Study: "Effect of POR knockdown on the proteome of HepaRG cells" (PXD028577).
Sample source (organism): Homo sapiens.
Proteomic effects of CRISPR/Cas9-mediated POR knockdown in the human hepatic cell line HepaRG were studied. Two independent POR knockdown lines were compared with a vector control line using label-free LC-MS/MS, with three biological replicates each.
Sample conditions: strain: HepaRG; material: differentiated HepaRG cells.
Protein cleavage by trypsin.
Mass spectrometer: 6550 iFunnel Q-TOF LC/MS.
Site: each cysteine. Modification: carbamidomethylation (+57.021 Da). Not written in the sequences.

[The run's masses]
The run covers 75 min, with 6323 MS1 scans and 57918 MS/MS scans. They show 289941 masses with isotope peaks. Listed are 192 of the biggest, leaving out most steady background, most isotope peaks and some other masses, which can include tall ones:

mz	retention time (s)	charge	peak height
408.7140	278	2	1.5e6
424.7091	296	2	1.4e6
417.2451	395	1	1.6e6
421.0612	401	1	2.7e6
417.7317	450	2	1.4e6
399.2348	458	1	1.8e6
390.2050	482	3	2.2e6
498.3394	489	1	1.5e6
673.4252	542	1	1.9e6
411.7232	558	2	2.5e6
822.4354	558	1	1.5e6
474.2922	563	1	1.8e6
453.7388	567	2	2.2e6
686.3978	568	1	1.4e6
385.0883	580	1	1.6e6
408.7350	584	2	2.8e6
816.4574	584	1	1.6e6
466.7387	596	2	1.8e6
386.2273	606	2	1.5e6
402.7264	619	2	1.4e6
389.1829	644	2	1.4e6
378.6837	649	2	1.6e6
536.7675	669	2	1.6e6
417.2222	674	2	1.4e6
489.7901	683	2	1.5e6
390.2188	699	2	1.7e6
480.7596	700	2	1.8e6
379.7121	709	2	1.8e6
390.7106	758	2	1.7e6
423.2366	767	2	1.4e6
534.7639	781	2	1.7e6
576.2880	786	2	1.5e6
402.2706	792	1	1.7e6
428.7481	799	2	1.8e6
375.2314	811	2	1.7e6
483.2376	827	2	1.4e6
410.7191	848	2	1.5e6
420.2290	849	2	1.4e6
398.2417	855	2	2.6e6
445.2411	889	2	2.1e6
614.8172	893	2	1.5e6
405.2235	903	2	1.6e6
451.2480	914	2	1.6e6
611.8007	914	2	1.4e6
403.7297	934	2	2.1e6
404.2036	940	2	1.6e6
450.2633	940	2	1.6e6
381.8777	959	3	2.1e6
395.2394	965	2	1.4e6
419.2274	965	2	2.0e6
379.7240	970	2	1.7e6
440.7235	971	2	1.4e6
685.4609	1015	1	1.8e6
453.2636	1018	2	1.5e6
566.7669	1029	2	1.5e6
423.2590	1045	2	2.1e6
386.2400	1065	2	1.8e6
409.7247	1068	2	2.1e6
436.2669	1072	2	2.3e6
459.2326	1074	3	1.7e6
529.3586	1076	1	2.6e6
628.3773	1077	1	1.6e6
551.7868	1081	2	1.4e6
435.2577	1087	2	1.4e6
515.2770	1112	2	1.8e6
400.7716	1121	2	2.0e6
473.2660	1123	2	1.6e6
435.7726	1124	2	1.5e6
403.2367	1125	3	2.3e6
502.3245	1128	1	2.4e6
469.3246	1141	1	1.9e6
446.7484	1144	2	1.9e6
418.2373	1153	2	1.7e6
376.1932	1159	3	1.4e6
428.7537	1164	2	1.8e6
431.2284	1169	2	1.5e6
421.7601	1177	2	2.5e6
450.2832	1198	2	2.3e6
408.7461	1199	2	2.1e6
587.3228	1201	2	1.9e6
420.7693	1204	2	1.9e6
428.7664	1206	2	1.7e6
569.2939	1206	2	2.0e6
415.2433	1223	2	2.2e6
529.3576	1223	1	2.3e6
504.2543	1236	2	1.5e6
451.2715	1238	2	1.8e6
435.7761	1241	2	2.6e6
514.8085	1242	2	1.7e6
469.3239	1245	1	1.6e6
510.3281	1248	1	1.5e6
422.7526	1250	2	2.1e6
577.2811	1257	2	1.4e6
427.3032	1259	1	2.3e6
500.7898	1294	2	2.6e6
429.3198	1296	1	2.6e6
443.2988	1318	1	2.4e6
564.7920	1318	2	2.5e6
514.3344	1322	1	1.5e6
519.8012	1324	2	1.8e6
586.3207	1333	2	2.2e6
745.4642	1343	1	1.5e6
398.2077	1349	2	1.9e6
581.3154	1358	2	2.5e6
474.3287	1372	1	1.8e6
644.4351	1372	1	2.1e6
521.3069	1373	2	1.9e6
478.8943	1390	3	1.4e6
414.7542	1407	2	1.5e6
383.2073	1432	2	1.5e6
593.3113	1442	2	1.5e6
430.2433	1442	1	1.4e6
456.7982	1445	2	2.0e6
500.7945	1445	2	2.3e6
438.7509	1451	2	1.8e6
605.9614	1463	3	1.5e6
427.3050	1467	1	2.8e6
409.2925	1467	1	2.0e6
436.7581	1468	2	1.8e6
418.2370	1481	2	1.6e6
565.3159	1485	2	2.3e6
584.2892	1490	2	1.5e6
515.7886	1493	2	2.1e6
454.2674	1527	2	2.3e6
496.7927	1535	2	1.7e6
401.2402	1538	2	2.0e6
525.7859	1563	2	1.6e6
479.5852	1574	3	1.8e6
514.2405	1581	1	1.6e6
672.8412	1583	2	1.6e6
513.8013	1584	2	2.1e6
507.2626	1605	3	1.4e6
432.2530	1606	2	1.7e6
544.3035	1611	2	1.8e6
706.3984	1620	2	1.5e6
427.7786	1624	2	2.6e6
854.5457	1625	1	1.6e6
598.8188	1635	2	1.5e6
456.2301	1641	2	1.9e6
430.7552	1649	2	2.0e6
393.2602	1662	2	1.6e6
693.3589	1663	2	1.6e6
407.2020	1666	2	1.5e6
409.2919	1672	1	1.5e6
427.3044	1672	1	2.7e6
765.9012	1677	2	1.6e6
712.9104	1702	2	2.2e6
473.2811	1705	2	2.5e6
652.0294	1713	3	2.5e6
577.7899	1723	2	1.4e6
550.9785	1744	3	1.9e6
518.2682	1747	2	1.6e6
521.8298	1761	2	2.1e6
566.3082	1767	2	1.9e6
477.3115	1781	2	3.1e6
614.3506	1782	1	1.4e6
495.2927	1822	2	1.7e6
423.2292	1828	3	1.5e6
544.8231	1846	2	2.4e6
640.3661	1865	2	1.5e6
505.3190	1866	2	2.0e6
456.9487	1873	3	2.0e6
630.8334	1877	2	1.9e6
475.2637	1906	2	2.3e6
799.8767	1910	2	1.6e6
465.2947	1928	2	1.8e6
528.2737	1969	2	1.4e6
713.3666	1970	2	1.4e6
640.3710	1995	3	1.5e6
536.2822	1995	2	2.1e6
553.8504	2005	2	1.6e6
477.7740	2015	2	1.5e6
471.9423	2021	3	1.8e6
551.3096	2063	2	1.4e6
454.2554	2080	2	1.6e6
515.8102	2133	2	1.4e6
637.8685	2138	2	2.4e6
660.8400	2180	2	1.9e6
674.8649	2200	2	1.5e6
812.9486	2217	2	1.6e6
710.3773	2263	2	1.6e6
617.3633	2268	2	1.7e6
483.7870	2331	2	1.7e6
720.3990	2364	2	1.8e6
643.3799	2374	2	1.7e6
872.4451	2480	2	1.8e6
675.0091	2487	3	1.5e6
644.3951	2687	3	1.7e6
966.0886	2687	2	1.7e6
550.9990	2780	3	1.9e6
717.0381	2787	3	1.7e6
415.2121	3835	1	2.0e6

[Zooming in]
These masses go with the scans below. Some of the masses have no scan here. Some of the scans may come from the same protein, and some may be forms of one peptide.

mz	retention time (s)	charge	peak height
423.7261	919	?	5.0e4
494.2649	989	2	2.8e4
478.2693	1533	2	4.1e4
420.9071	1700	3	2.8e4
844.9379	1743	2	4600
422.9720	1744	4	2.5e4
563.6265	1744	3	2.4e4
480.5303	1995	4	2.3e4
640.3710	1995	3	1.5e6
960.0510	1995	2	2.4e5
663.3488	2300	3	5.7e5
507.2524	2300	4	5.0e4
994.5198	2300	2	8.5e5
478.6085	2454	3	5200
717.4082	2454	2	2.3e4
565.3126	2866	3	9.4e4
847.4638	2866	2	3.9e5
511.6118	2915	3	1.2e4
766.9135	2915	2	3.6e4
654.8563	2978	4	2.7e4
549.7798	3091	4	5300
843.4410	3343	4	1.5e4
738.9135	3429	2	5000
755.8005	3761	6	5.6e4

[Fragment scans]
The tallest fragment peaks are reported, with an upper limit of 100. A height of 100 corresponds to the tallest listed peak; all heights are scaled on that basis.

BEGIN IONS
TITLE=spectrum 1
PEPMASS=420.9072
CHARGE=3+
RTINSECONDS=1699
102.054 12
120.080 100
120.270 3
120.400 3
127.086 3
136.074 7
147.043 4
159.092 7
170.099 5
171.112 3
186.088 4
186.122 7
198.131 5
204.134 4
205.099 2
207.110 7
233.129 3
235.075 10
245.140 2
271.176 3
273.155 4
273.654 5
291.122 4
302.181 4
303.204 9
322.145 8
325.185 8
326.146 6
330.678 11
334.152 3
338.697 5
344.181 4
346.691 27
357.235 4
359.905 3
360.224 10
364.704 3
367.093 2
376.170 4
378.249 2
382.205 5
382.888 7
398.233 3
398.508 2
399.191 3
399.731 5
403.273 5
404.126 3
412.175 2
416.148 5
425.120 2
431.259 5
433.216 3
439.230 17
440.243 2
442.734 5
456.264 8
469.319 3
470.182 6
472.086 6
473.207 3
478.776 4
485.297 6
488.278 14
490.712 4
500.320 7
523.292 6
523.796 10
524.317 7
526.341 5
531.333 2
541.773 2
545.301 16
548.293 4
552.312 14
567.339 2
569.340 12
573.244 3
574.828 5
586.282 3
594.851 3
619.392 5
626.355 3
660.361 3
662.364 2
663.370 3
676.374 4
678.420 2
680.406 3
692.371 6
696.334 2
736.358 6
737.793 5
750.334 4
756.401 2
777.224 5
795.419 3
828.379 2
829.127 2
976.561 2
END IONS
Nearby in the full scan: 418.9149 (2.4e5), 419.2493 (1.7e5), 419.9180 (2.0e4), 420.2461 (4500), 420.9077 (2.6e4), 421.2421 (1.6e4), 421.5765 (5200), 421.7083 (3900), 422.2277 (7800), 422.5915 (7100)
Leading candidate: (carb)-GGKIGLFGGAGVGK (toss-up, 50%); GGK(carb)IGLFGGAGVGK (long shot, 35%); none of these (long shot, 15%)
Too few site-determining ions to place the modification firmly.
Protein: ATP synthase F(1) complex subunit beta, mitochondrial (ATP5F1B, P06576)
Peak labels for the leading candidate: {"y2": 204.134, "y3": 303.204, "y4": 360.224, "y5": 431.259, "y6": 488.278, "y7": 545.301, "y7^2+": 273.155, "y8": 692.371, "y8^2+": 346.691, "b5": 456.264, "b6": 569.340, "y2-H2O": 186.122, "b4-NH3": 382.205, "b5-NH3": 439.230, "b6-NH3": 552.312, "b8-NH3": 756.401, "b10-NH3^2+": 442.734, "int(IG)": 171.112, "int(GGA)": 186.088, "Imm-F": 120.080}

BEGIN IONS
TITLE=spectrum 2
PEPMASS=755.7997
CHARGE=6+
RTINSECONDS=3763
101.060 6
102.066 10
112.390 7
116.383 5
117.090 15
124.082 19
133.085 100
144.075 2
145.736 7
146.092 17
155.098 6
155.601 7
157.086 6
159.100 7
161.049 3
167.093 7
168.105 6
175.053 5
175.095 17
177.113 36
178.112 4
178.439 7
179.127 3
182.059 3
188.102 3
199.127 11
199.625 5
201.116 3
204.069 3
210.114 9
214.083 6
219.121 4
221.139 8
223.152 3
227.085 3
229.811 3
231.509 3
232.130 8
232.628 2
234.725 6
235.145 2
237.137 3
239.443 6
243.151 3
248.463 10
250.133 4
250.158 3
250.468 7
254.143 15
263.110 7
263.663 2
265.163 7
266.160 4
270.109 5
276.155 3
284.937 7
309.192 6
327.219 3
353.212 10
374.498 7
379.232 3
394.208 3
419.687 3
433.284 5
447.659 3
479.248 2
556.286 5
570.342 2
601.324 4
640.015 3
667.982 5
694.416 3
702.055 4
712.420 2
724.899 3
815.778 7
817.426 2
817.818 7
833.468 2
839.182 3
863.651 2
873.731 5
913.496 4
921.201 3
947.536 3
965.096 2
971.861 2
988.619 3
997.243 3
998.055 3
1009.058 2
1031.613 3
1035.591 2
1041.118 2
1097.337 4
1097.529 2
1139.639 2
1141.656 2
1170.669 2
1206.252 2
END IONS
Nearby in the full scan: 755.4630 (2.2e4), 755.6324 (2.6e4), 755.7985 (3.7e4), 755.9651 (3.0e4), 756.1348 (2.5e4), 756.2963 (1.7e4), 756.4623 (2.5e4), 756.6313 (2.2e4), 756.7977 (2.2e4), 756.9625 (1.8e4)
Leading candidate: unknown

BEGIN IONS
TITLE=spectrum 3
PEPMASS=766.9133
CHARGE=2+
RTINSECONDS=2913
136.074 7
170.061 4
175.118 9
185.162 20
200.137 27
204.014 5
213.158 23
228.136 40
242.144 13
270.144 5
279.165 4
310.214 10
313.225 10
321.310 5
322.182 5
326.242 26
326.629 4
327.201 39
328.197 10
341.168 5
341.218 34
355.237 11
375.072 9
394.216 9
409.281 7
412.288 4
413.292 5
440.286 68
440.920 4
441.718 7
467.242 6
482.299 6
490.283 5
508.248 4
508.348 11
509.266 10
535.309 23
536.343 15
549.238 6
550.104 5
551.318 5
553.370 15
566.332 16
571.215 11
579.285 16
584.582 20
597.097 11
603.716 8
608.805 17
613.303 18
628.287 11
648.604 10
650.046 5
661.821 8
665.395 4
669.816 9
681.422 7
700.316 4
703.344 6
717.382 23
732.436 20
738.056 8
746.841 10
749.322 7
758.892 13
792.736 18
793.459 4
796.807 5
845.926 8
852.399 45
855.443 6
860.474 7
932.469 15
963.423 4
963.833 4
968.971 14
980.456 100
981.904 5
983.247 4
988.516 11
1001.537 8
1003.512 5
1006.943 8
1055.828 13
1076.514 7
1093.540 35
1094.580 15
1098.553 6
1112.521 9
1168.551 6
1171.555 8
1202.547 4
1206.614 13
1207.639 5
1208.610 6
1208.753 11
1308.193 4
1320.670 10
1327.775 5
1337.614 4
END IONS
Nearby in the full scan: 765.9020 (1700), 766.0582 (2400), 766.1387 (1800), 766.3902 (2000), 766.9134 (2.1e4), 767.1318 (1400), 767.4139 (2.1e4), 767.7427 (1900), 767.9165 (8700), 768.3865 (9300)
Leading candidate: VLNLIQSWADAFR (near certain, 99%)
Protein: Target of Myb1 membrane trafficking protein (TOM1, O60784)
Peak labels: {"y1": 175.118, "y2": 322.182, "y4": 508.248, "y5": 579.285, "y7": 852.399, "y8": 980.456, "y9": 1093.540, "y10": 1206.614, "y11": 1320.670, "y12^2+": 717.382, "b2": 213.158, "b3": 327.201, "b4": 440.286, "b5": 553.370, "b6": 681.422, "y8-NH3": 963.423, "y9-NH3": 1076.514, "b5-NH3": 536.343, "a2": 185.162, "a4": 412.288, "int(LNL)": 341.218}

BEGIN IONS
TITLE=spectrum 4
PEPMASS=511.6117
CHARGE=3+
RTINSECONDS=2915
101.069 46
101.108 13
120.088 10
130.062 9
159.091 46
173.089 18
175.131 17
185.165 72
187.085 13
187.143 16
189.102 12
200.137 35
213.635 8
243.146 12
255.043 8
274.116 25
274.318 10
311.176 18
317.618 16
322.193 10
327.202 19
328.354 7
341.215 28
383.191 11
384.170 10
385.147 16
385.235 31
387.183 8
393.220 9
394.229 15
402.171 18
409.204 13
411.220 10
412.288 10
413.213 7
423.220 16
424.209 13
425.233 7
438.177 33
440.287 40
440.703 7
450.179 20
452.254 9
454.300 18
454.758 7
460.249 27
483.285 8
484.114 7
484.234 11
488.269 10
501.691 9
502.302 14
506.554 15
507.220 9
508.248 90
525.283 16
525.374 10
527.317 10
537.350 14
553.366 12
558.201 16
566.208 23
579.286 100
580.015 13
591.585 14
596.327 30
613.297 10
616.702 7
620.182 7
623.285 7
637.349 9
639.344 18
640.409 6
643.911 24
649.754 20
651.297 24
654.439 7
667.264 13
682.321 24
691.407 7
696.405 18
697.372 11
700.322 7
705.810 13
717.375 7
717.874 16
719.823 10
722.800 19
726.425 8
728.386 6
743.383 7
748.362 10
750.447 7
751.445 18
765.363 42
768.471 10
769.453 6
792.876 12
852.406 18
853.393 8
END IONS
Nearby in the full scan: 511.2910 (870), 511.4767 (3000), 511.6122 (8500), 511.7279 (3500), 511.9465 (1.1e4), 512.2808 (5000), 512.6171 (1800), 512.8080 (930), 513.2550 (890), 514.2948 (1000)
Same neutral mass as scan 3, in a different charge state and at about the same time. The peaks in common include that scan's b3, b4, b5, y4, y5, y7 and y12^2+.
Leading candidate: VLNLIQSWADAFR (near certain, 99%)
Protein: Target of Myb1 membrane trafficking protein (TOM1, O60784)
Peak labels: {"y2": 322.193, "y3": 393.220, "y4": 508.248, "y5": 579.286, "y6": 765.363, "y6^2+": 383.191, "y7": 852.406, "y12^2+": 717.375, "b3": 327.202, "b4": 440.287, "b5": 553.366, "b7": 768.471, "b7-H2O": 750.447, "b7-NH3": 751.445, "a2": 185.165, "a4": 412.288, "a5": 525.374, "int(LNL)": 341.215, "int(LNLI)": 454.300, "Imm-W": 159.091}

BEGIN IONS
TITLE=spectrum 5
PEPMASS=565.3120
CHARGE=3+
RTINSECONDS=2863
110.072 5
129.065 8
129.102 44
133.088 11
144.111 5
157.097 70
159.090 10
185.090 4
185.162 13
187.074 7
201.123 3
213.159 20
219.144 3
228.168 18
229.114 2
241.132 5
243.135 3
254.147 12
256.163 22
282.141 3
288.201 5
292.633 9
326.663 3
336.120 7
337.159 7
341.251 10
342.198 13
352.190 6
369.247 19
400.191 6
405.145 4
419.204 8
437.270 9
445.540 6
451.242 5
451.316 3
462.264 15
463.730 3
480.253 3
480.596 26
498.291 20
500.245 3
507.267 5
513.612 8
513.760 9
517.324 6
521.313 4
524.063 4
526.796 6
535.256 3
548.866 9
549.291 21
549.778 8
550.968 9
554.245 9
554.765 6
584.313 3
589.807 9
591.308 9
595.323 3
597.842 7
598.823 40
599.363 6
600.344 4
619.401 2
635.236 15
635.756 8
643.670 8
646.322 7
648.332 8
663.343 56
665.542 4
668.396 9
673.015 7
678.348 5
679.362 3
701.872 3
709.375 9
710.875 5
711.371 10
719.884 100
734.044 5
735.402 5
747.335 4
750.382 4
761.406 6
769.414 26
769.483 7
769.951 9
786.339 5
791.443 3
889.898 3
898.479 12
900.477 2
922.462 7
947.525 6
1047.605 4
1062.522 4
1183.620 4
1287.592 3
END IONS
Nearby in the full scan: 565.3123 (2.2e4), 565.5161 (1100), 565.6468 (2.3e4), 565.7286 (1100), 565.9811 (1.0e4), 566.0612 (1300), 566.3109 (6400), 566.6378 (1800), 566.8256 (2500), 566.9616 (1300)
Leading candidate: (carb)-LVLEVAQHLGESTVR (very likely, 90%)
Protein: ATP synthase F(1) complex subunit beta, mitochondrial (ATP5F1B, P06576)
Peak labels: {"y4": 462.264, "y5": 591.308, "y6": 648.332, "y7": 761.406, "y8": 898.479, "y9^2+": 513.760, "y10^2+": 549.291, "y11^2+": 598.823, "y12^2+": 663.343, "y13^2+": 719.884, "y14^2+": 769.414, "b1": 157.097, "b2": 256.163, "b3": 369.247, "b4": 498.291, "b6": 668.396, "b13^2+": 710.875, "y11-H2O^2+": 589.807, "y13-NH3^2+": 711.371, "b13-H2O^2+": 701.872, "a1": 129.102, "a2": 228.168, "a3": 341.251, "int(TV)": 201.123, "int(VL)": 213.159, "int(LE)": 243.135, "int(AQH)": 337.159, "Imm-H": 110.072}

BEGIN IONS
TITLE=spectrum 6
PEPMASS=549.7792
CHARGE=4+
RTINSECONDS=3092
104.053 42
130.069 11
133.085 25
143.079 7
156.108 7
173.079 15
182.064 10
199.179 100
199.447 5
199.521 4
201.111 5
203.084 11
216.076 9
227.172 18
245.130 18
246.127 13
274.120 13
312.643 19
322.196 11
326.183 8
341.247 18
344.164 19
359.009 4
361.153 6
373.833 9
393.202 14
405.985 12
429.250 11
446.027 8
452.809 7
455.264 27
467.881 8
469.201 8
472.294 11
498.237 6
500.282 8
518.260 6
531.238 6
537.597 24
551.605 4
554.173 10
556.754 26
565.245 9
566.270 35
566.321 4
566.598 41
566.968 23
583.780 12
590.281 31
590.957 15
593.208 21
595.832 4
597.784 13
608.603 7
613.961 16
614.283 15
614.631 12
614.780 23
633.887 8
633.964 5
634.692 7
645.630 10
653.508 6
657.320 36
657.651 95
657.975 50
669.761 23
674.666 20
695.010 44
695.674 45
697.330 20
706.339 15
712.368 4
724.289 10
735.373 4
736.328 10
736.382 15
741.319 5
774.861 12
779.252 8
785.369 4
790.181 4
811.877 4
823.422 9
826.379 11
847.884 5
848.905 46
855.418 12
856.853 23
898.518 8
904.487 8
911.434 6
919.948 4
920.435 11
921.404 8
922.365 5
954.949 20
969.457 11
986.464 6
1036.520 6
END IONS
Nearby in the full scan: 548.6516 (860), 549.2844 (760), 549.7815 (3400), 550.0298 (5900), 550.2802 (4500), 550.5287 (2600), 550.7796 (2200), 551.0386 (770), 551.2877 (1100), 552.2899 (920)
Leading candidate: unassigned

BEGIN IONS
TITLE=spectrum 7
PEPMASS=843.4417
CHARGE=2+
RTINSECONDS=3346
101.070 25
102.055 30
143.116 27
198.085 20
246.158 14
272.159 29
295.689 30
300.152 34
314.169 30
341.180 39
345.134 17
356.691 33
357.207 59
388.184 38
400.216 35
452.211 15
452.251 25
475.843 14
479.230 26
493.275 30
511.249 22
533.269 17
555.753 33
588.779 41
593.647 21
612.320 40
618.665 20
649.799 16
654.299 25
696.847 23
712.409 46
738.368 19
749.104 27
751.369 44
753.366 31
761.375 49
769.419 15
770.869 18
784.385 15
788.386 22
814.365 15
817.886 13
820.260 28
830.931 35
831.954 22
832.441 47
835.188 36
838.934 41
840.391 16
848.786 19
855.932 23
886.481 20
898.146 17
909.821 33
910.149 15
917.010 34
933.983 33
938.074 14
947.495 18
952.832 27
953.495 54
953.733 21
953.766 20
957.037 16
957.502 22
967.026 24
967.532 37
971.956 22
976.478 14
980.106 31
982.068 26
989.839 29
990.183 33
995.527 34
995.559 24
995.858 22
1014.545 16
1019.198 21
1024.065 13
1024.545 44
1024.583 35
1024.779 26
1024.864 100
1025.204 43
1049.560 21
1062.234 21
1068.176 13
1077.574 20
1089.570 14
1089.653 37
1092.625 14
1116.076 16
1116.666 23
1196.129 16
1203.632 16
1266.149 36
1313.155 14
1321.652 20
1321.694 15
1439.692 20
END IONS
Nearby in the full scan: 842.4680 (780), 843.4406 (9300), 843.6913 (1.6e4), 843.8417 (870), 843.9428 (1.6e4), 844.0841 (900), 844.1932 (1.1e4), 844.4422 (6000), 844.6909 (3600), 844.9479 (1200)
Leading candidate: TPTKSFAVYAATATEK (very likely, 90%)
Protein: Pleckstrin homology domain-containing family F member 2 (PLEKHF2, Q9H8W4)
Peak labels: {"y9": 953.495, "y10": 1024.545, "b3": 300.152, "b8": 832.441, "b9": 995.527, "b15-H2O^2+": 761.375, "a3": 272.159, "a9": 967.532, "Imm-E": 102.055}

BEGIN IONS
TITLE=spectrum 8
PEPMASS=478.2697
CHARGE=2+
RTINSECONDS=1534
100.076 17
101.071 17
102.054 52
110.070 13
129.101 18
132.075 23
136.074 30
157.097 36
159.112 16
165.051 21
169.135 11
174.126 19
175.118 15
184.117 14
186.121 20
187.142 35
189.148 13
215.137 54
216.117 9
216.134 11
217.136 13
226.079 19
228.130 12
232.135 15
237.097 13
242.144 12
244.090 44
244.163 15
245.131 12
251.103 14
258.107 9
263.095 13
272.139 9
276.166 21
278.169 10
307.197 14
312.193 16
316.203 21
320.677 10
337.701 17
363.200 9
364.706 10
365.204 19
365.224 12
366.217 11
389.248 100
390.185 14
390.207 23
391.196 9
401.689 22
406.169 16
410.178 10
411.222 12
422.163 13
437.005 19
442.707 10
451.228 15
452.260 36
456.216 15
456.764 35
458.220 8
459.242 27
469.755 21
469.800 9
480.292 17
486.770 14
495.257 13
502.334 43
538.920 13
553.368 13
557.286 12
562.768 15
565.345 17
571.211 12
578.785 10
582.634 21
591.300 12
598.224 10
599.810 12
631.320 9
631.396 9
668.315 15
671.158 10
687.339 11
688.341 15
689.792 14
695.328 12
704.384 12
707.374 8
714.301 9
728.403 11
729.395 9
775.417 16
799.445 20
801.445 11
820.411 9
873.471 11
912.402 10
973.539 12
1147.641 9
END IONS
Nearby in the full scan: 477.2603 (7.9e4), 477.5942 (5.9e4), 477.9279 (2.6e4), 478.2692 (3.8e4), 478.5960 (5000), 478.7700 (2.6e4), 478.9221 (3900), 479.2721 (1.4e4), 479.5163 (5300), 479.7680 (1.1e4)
Leading candidate: (carb)-LAYIAHPK (toss-up, 45%); none of these (toss-up, 55%)
Protein: Large ribosomal subunit protein eL29 (RPL29, P47914), if the peptide is right
Peak labels: {"y2": 244.163, "y4": 452.260, "y5": 565.345, "y6": 728.403, "y6^2+": 364.706, "y7": 799.445, "b1": 157.097, "b2": 228.130, "b3": 391.196, "a1": 129.101, "a3": 363.200, "precursor-NH3^2+": 469.755, "Imm-H": 110.070, "Imm-Y": 136.074}

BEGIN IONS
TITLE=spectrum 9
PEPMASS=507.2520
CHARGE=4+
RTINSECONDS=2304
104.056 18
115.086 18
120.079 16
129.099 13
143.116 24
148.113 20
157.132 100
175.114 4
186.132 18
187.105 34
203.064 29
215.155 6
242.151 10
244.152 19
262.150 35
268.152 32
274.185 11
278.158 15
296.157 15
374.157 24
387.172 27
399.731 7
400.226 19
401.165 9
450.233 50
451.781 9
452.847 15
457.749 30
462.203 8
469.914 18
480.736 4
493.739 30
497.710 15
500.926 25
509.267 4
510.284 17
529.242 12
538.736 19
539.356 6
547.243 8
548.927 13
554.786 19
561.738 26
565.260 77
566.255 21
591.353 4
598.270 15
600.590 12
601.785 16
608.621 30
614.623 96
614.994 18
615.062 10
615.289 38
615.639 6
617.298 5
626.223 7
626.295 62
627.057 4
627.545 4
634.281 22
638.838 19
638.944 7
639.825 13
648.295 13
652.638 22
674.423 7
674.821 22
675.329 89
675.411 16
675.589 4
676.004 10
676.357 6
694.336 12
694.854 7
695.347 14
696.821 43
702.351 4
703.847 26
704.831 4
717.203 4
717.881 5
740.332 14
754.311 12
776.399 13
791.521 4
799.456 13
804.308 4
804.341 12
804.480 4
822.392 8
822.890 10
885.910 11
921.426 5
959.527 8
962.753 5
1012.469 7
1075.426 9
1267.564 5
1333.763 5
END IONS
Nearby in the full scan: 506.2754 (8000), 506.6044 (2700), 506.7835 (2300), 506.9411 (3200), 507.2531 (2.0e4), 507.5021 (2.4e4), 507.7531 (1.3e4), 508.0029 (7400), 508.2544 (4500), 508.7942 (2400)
Leading candidate: AIAELGIYPAVDPLDSTSR with a potassium ion in place of a proton (+37.956 Da) (unlocalised) (toss-up, 40%); none of these (toss-up, 60%)
Protein: ATP synthase F(1) complex subunit beta, mitochondrial (ATP5F1B, P06576), if the peptide is right
Peak labels: {"y2": 262.150, "y4": 450.233, "y5": 565.260, "y11^2+": 598.270, "y16^2+": 885.910, "y17^2+": 921.426, "y5-H2O": 547.243, "a2": 157.132}

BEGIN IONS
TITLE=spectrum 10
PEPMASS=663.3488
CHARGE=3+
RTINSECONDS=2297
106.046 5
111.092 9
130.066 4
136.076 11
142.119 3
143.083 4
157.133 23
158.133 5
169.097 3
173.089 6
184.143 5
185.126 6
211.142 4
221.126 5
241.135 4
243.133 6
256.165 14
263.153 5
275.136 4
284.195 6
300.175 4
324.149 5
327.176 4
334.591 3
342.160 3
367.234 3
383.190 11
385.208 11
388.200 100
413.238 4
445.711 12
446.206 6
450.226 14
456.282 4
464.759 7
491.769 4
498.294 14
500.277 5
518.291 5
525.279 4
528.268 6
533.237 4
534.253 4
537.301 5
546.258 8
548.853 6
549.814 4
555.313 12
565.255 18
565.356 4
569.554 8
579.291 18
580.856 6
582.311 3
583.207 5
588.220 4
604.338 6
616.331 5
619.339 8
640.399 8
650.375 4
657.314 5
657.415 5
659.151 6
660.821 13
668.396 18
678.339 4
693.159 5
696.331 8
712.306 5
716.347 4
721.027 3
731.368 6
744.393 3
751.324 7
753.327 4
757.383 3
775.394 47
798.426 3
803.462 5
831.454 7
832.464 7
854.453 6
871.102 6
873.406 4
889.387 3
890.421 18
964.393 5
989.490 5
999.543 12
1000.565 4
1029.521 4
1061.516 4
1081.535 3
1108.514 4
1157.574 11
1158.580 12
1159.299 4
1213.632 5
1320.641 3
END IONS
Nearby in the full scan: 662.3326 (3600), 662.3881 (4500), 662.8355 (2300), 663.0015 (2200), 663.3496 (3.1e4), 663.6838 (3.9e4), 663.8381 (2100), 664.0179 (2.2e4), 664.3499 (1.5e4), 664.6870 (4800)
Leading candidate: AIAELGIYPAVDPLDSTSR (near certain, 99%)
Protein: ATP synthase F(1) complex subunit beta, mitochondrial (ATP5F1B, P06576)
Peak labels: {"y4": 450.226, "y5": 565.255, "y6": 678.339, "y7": 775.394, "y7^2+": 388.200, "y8": 890.421, "y8^2+": 445.711, "y9": 989.490, "y11": 1157.574, "y11^2+": 579.291, "y12": 1320.641, "y12^2+": 660.821, "b2": 185.126, "b3": 256.165, "b4": 385.208, "b5": 498.294, "b6": 555.313, "b7": 668.396, "b8": 831.454, "b10": 999.543, "b12": 1213.632, "y7-H2O": 757.383, "y8-NH3": 873.406, "b6-H2O": 537.301, "b7-H2O": 650.375, "a2": 157.133, "a7": 640.399, "a8": 803.462, "int(PA)": 169.097, "int(PL)": 211.142, "int(EL)": 243.133, "int(LGI)": 284.195, "int(PAVD)": 383.190, "int(ELGI)": 413.238, "Imm-Y": 136.076, "b8 iso1": 832.464, "y11 iso1": 1158.580}

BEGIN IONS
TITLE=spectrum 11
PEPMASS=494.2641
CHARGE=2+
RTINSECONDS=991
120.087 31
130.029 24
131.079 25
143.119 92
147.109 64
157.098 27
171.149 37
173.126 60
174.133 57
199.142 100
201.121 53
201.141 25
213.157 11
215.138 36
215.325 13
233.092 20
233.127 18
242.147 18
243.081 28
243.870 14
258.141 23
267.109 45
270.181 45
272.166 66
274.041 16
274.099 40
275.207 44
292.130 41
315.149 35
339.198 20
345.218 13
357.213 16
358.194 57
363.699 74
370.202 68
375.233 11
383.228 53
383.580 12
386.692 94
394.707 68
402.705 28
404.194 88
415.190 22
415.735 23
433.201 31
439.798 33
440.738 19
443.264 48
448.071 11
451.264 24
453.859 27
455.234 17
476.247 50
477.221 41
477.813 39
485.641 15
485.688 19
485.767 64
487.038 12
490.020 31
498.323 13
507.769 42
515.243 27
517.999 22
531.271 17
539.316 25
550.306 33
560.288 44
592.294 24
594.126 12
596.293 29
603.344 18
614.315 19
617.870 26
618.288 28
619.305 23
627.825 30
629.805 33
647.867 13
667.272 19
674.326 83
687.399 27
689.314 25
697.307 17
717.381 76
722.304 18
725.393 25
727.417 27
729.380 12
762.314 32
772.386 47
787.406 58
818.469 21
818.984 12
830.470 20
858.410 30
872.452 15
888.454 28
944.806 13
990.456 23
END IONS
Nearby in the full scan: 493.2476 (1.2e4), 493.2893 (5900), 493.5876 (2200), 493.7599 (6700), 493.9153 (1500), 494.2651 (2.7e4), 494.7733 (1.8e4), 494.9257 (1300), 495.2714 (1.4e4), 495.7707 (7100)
Leading candidate: VTLNGVPCK (very likely, 90%)
Protein: Plexin-B2 (PLXNB2, O15031)
Peak labels: {"y1": 147.109, "y3": 404.194, "y5": 560.288, "y6": 674.326, "y7": 787.406, "y8": 888.454, "b2": 201.121, "a2": 173.126}
Likely also present: SAINEVVTR (2+), giving y3 375.233, b5 515.243, y5 603.344, b6 614.315, y6 717.381, y7 830.470

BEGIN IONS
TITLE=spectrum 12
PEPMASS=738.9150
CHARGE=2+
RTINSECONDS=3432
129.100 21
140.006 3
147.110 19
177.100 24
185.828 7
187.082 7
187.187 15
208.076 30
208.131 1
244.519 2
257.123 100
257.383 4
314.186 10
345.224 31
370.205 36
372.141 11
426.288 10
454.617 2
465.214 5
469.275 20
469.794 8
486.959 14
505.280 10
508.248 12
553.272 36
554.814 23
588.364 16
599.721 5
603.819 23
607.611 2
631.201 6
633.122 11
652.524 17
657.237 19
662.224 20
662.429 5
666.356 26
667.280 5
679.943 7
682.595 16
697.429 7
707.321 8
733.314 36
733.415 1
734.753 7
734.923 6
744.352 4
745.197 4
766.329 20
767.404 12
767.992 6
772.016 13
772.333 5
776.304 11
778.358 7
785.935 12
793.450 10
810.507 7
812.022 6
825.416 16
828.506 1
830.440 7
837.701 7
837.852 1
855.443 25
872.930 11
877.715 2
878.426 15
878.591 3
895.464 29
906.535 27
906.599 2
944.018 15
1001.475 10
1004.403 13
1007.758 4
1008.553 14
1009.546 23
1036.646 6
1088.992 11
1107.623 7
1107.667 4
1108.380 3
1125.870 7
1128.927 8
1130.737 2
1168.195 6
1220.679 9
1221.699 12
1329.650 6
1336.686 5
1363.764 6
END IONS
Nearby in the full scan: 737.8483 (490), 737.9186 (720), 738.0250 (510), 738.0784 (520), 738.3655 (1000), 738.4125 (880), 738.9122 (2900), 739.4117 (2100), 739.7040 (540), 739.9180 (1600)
Leading candidate: (carb)-AAALVLQTIWGYK (very likely, 85%); none of these (long shot, 15%)
Protein: Catenin delta-1 (CTNND1, O60716)
Peak labels: {"y1": 147.110, "y4": 553.272, "y5": 666.356, "y6": 767.404, "y7": 895.464, "y8": 1008.553, "y9": 1107.623, "y10": 1220.679, "b3": 257.123, "b4": 370.205, "b5": 469.275, "y1-H2O": 129.100, "y7-NH3": 878.426, "b8-H2O": 793.450, "b9-H2O": 906.535}

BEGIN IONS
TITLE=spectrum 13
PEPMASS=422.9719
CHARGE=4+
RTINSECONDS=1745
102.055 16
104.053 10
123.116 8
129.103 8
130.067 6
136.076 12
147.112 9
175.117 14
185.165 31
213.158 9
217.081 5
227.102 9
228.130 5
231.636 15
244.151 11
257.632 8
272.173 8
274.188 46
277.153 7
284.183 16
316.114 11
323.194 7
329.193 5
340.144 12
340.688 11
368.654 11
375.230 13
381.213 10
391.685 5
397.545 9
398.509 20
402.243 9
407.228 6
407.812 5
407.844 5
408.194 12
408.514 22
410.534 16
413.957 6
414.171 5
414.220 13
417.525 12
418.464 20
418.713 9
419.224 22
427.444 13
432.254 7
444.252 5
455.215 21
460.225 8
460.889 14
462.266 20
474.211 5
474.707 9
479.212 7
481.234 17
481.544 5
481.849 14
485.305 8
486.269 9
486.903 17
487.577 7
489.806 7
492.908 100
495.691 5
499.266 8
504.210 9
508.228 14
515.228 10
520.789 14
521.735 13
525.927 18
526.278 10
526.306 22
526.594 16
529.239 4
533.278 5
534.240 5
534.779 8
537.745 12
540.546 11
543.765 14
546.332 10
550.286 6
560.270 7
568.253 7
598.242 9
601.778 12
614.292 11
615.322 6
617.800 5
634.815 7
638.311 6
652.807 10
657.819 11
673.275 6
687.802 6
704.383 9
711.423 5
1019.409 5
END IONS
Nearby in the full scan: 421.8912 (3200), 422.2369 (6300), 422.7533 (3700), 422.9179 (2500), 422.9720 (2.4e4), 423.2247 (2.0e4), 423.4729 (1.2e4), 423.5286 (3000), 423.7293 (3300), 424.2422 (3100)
Leading candidate: LVLEVAQHLGESTVR plus a calcium ion in place of two protons (+37.947 Da), site not determined (very likely, 90%)
Protein: ATP synthase F(1) complex subunit beta, mitochondrial (ATP5F1B, P06576)
Peak labels: {"y1": 175.117, "y2": 274.188, "y3": 375.230, "y4": 462.266, "y4^2+": 231.636, "y10^2+": 568.253, "y11^2+": 617.800, "y12^3+": 455.215, "y13^3+": 492.908, "y14^3+": 525.927, "b2": 213.158, "b12^2+": 657.819, "y4-H2O": 444.252, "a2": 185.165, "precursor-H2O^4+": 418.464, "precursor-NH3^4+": 418.713, "Imm-E": 102.055}

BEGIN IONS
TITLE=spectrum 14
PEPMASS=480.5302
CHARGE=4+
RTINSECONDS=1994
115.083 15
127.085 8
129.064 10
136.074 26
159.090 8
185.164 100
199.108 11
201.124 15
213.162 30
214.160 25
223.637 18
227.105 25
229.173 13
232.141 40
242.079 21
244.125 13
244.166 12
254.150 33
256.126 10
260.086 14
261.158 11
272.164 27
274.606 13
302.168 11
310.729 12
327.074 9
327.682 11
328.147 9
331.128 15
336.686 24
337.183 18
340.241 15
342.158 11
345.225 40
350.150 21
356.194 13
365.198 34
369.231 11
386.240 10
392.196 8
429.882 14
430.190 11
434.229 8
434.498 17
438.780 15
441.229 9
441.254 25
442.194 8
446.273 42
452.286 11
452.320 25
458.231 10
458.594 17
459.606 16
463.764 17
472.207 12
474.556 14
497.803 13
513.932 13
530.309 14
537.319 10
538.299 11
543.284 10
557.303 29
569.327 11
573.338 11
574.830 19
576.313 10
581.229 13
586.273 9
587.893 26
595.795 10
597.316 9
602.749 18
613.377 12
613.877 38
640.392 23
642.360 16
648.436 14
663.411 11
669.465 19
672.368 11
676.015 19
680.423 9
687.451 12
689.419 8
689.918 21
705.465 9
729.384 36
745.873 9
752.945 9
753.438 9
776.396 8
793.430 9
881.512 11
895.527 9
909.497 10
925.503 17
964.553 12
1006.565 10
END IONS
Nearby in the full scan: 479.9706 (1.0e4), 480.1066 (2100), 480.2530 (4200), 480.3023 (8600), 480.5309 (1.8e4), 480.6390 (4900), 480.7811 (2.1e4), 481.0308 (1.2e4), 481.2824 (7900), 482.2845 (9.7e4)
Leading candidate: VLDSGAPIKIPVGPETLGR (near certain, 99%)
Protein: ATP synthase F(1) complex subunit beta, mitochondrial (ATP5F1B, P06576)
Peak labels: {"y2": 232.141, "y3": 345.225, "y4": 446.273, "y4^2+": 223.637, "y6": 672.368, "y6^2+": 336.686, "y7": 729.384, "y7^2+": 365.198, "y9": 925.503, "y12^2+": 640.392, "y13^3+": 459.606, "y15^2+": 752.945, "b2": 213.162, "b6": 543.284, "b9": 881.512, "b9^2+": 441.254, "b10^2+": 497.803, "y5-H2O": 557.303, "y6-H2O^2+": 327.682, "y7-H2O^2+": 356.194, "b11-H2O^2+": 537.319, "a2": 185.164, "int(DSG-H2O)": 242.079, "int(PVG)": 254.150, "int(DSG)": 260.086, "int(DSGA)": 331.128, "int(PIKI)": 452.320}

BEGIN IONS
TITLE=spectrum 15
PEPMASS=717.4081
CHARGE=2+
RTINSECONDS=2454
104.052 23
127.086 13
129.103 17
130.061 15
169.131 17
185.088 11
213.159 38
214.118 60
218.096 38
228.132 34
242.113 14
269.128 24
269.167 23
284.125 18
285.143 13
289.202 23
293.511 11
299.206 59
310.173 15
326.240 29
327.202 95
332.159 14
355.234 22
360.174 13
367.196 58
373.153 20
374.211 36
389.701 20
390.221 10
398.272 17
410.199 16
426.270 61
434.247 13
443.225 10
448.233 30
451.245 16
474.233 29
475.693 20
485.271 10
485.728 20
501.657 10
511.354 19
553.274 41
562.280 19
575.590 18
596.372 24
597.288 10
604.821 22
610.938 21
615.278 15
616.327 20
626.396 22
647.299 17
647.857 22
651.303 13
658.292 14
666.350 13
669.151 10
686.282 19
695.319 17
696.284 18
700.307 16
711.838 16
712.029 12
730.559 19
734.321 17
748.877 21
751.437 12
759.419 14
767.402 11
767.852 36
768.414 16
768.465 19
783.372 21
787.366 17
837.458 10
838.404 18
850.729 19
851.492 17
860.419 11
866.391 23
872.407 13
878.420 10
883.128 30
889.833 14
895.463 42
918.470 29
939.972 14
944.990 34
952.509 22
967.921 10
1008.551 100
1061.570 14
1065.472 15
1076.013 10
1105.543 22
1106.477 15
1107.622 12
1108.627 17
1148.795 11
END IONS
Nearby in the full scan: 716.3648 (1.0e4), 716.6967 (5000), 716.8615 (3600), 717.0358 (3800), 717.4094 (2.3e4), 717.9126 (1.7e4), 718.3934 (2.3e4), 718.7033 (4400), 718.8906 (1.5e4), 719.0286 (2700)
Against scan 12, this peptide measures about 43.01 Da lighter. Recurring here: that scan's y4, y5, y6, y7, y8 and y9. Shifted by that mass: scan 12's b5 to 426.270.
Leading candidate: AAALVLQTIWGYK (near certain, 99%)
Protein: Catenin delta-1 (CTNND1, O60716)
Peak labels: {"y2": 310.173, "y3": 367.196, "y4": 553.274, "y5": 666.350, "y6": 767.402, "y7": 895.463, "y7^2+": 448.233, "y8": 1008.551, "y9": 1107.622, "b3": 214.118, "b4": 327.202, "b5": 426.270, "b8": 768.465, "b8-NH3": 751.437, "a4": 299.206, "a5": 398.272, "int(LVL)": 326.240, "int(AALV)": 355.234, "y9 iso1": 1108.627}

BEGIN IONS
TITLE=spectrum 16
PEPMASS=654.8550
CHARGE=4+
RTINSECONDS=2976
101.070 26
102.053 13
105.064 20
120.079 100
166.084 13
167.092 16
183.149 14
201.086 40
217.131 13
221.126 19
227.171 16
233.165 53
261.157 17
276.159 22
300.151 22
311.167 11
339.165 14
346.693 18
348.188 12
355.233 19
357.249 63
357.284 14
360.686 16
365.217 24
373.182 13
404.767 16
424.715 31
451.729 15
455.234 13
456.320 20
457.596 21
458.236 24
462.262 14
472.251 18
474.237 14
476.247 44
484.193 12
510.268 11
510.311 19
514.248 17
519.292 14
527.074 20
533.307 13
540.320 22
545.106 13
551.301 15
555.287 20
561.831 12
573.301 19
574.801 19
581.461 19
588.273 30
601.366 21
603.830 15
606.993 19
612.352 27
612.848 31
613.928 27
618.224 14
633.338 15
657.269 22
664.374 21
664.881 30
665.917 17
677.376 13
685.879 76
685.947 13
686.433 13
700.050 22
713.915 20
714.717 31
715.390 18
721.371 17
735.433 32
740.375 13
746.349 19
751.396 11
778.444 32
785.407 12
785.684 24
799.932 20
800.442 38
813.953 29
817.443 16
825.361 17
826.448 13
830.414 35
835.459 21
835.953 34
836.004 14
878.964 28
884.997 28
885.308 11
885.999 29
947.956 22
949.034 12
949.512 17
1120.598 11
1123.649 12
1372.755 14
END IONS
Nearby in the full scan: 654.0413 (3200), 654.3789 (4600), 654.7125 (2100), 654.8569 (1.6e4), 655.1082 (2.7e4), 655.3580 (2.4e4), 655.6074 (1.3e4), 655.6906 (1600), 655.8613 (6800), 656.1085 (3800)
Leading candidate: FLSQPFQVAEVFTGHMGK(carb)LVPLK (likely, 75%); none of these (long shot, 25%)
Protein: ATP synthase F(1) complex subunit beta, mitochondrial (ATP5F1B, P06576), if the peptide is right
Peak labels: {"y3": 357.249, "y4": 456.320, "y9^2+": 533.307, "y10^2+": 561.831, "y11^2+": 612.352, "y12^2+": 685.879, "y12^3+": 457.596, "y13^2+": 735.433, "y14^2+": 799.932, "y15^2+": 835.459, "y16^2+": 884.997, "y17^2+": 949.034, "b2": 261.157, "b3": 348.188, "b4": 476.247, "b5": 573.301, "y11-NH3^2+": 603.830, "y12-NH3^2+": 677.376, "y15-H2O^2+": 826.448, "b4-H2O": 458.236, "b5-H2O": 555.287, "b7-H2O": 830.414, "a2": 233.165, "Imm-Q": 101.070, "Imm-F": 120.079, "y11^2+ iso1": 612.848}

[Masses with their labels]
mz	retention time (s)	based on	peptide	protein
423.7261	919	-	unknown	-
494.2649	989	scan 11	VTLNGVPCK	PLXNB2
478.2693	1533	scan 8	(carb)-LAYIAHPK (only a guess)	RPL29, if the peptide is right
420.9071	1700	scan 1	(carb)-GGKIGLFGGAGVGK (site uncertain)	ATP5F1B
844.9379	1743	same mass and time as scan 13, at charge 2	LVLEVAQHLGESTVR, carrying a calcium ion in place of two protons (+37.947 Da) at an undetermined site	ATP5F1B
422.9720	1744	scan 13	LVLEVAQHLGESTVR with a calcium ion in place of two protons (+37.947 Da) (unlocalised)	ATP5F1B
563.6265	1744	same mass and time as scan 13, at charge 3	LVLEVAQHLGESTVR and a calcium ion in place of two protons (+37.947 Da), position not fixed by the fragments	ATP5F1B
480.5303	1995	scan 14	VLDSGAPIKIPVGPETLGR	ATP5F1B
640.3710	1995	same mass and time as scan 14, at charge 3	VLDSGAPIKIPVGPETLGR	ATP5F1B
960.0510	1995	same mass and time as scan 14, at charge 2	VLDSGAPIKIPVGPETLGR	ATP5F1B
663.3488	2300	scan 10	AIAELGIYPAVDPLDSTSR	ATP5F1B
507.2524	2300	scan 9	AIAELGIYPAVDPLDSTSR with a potassium ion in place of a proton (+37.956 Da); the site is not settled (only a guess)	ATP5F1B, if the peptide is right
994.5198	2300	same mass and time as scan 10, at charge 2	AIAELGIYPAVDPLDSTSR	ATP5F1B
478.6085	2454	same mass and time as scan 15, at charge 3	AAALVLQTIWGYK	CTNND1
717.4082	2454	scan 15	AAALVLQTIWGYK	CTNND1
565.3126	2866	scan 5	(carb)-LVLEVAQHLGESTVR	ATP5F1B
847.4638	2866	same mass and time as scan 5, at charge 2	(carb)-LVLEVAQHLGESTVR	ATP5F1B
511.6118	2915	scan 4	VLNLIQSWADAFR	TOM1
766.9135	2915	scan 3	VLNLIQSWADAFR	TOM1
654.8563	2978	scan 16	FLSQPFQVAEVFTGHMGK(carb)LVPLK (uncertain)	ATP5F1B, if the peptide is right
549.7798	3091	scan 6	unknown	-
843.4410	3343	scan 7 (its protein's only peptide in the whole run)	TPTKSFAVYAATATEK	PLEKHF2 (rests on one peptide)
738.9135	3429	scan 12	(carb)-AAALVLQTIWGYK	CTNND1
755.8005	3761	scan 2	unknown	-

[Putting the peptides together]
- Scans 1, 5, 10, 13 and 14: 4 peptides of ATP synthase F(1) complex subunit beta, mitochondrial (ATP5F1B, P06576). These scans cover residues 95-109, 125-143, 199-212 and 388-406 of its 529 residues. Scans 9 and 16 may belong here too.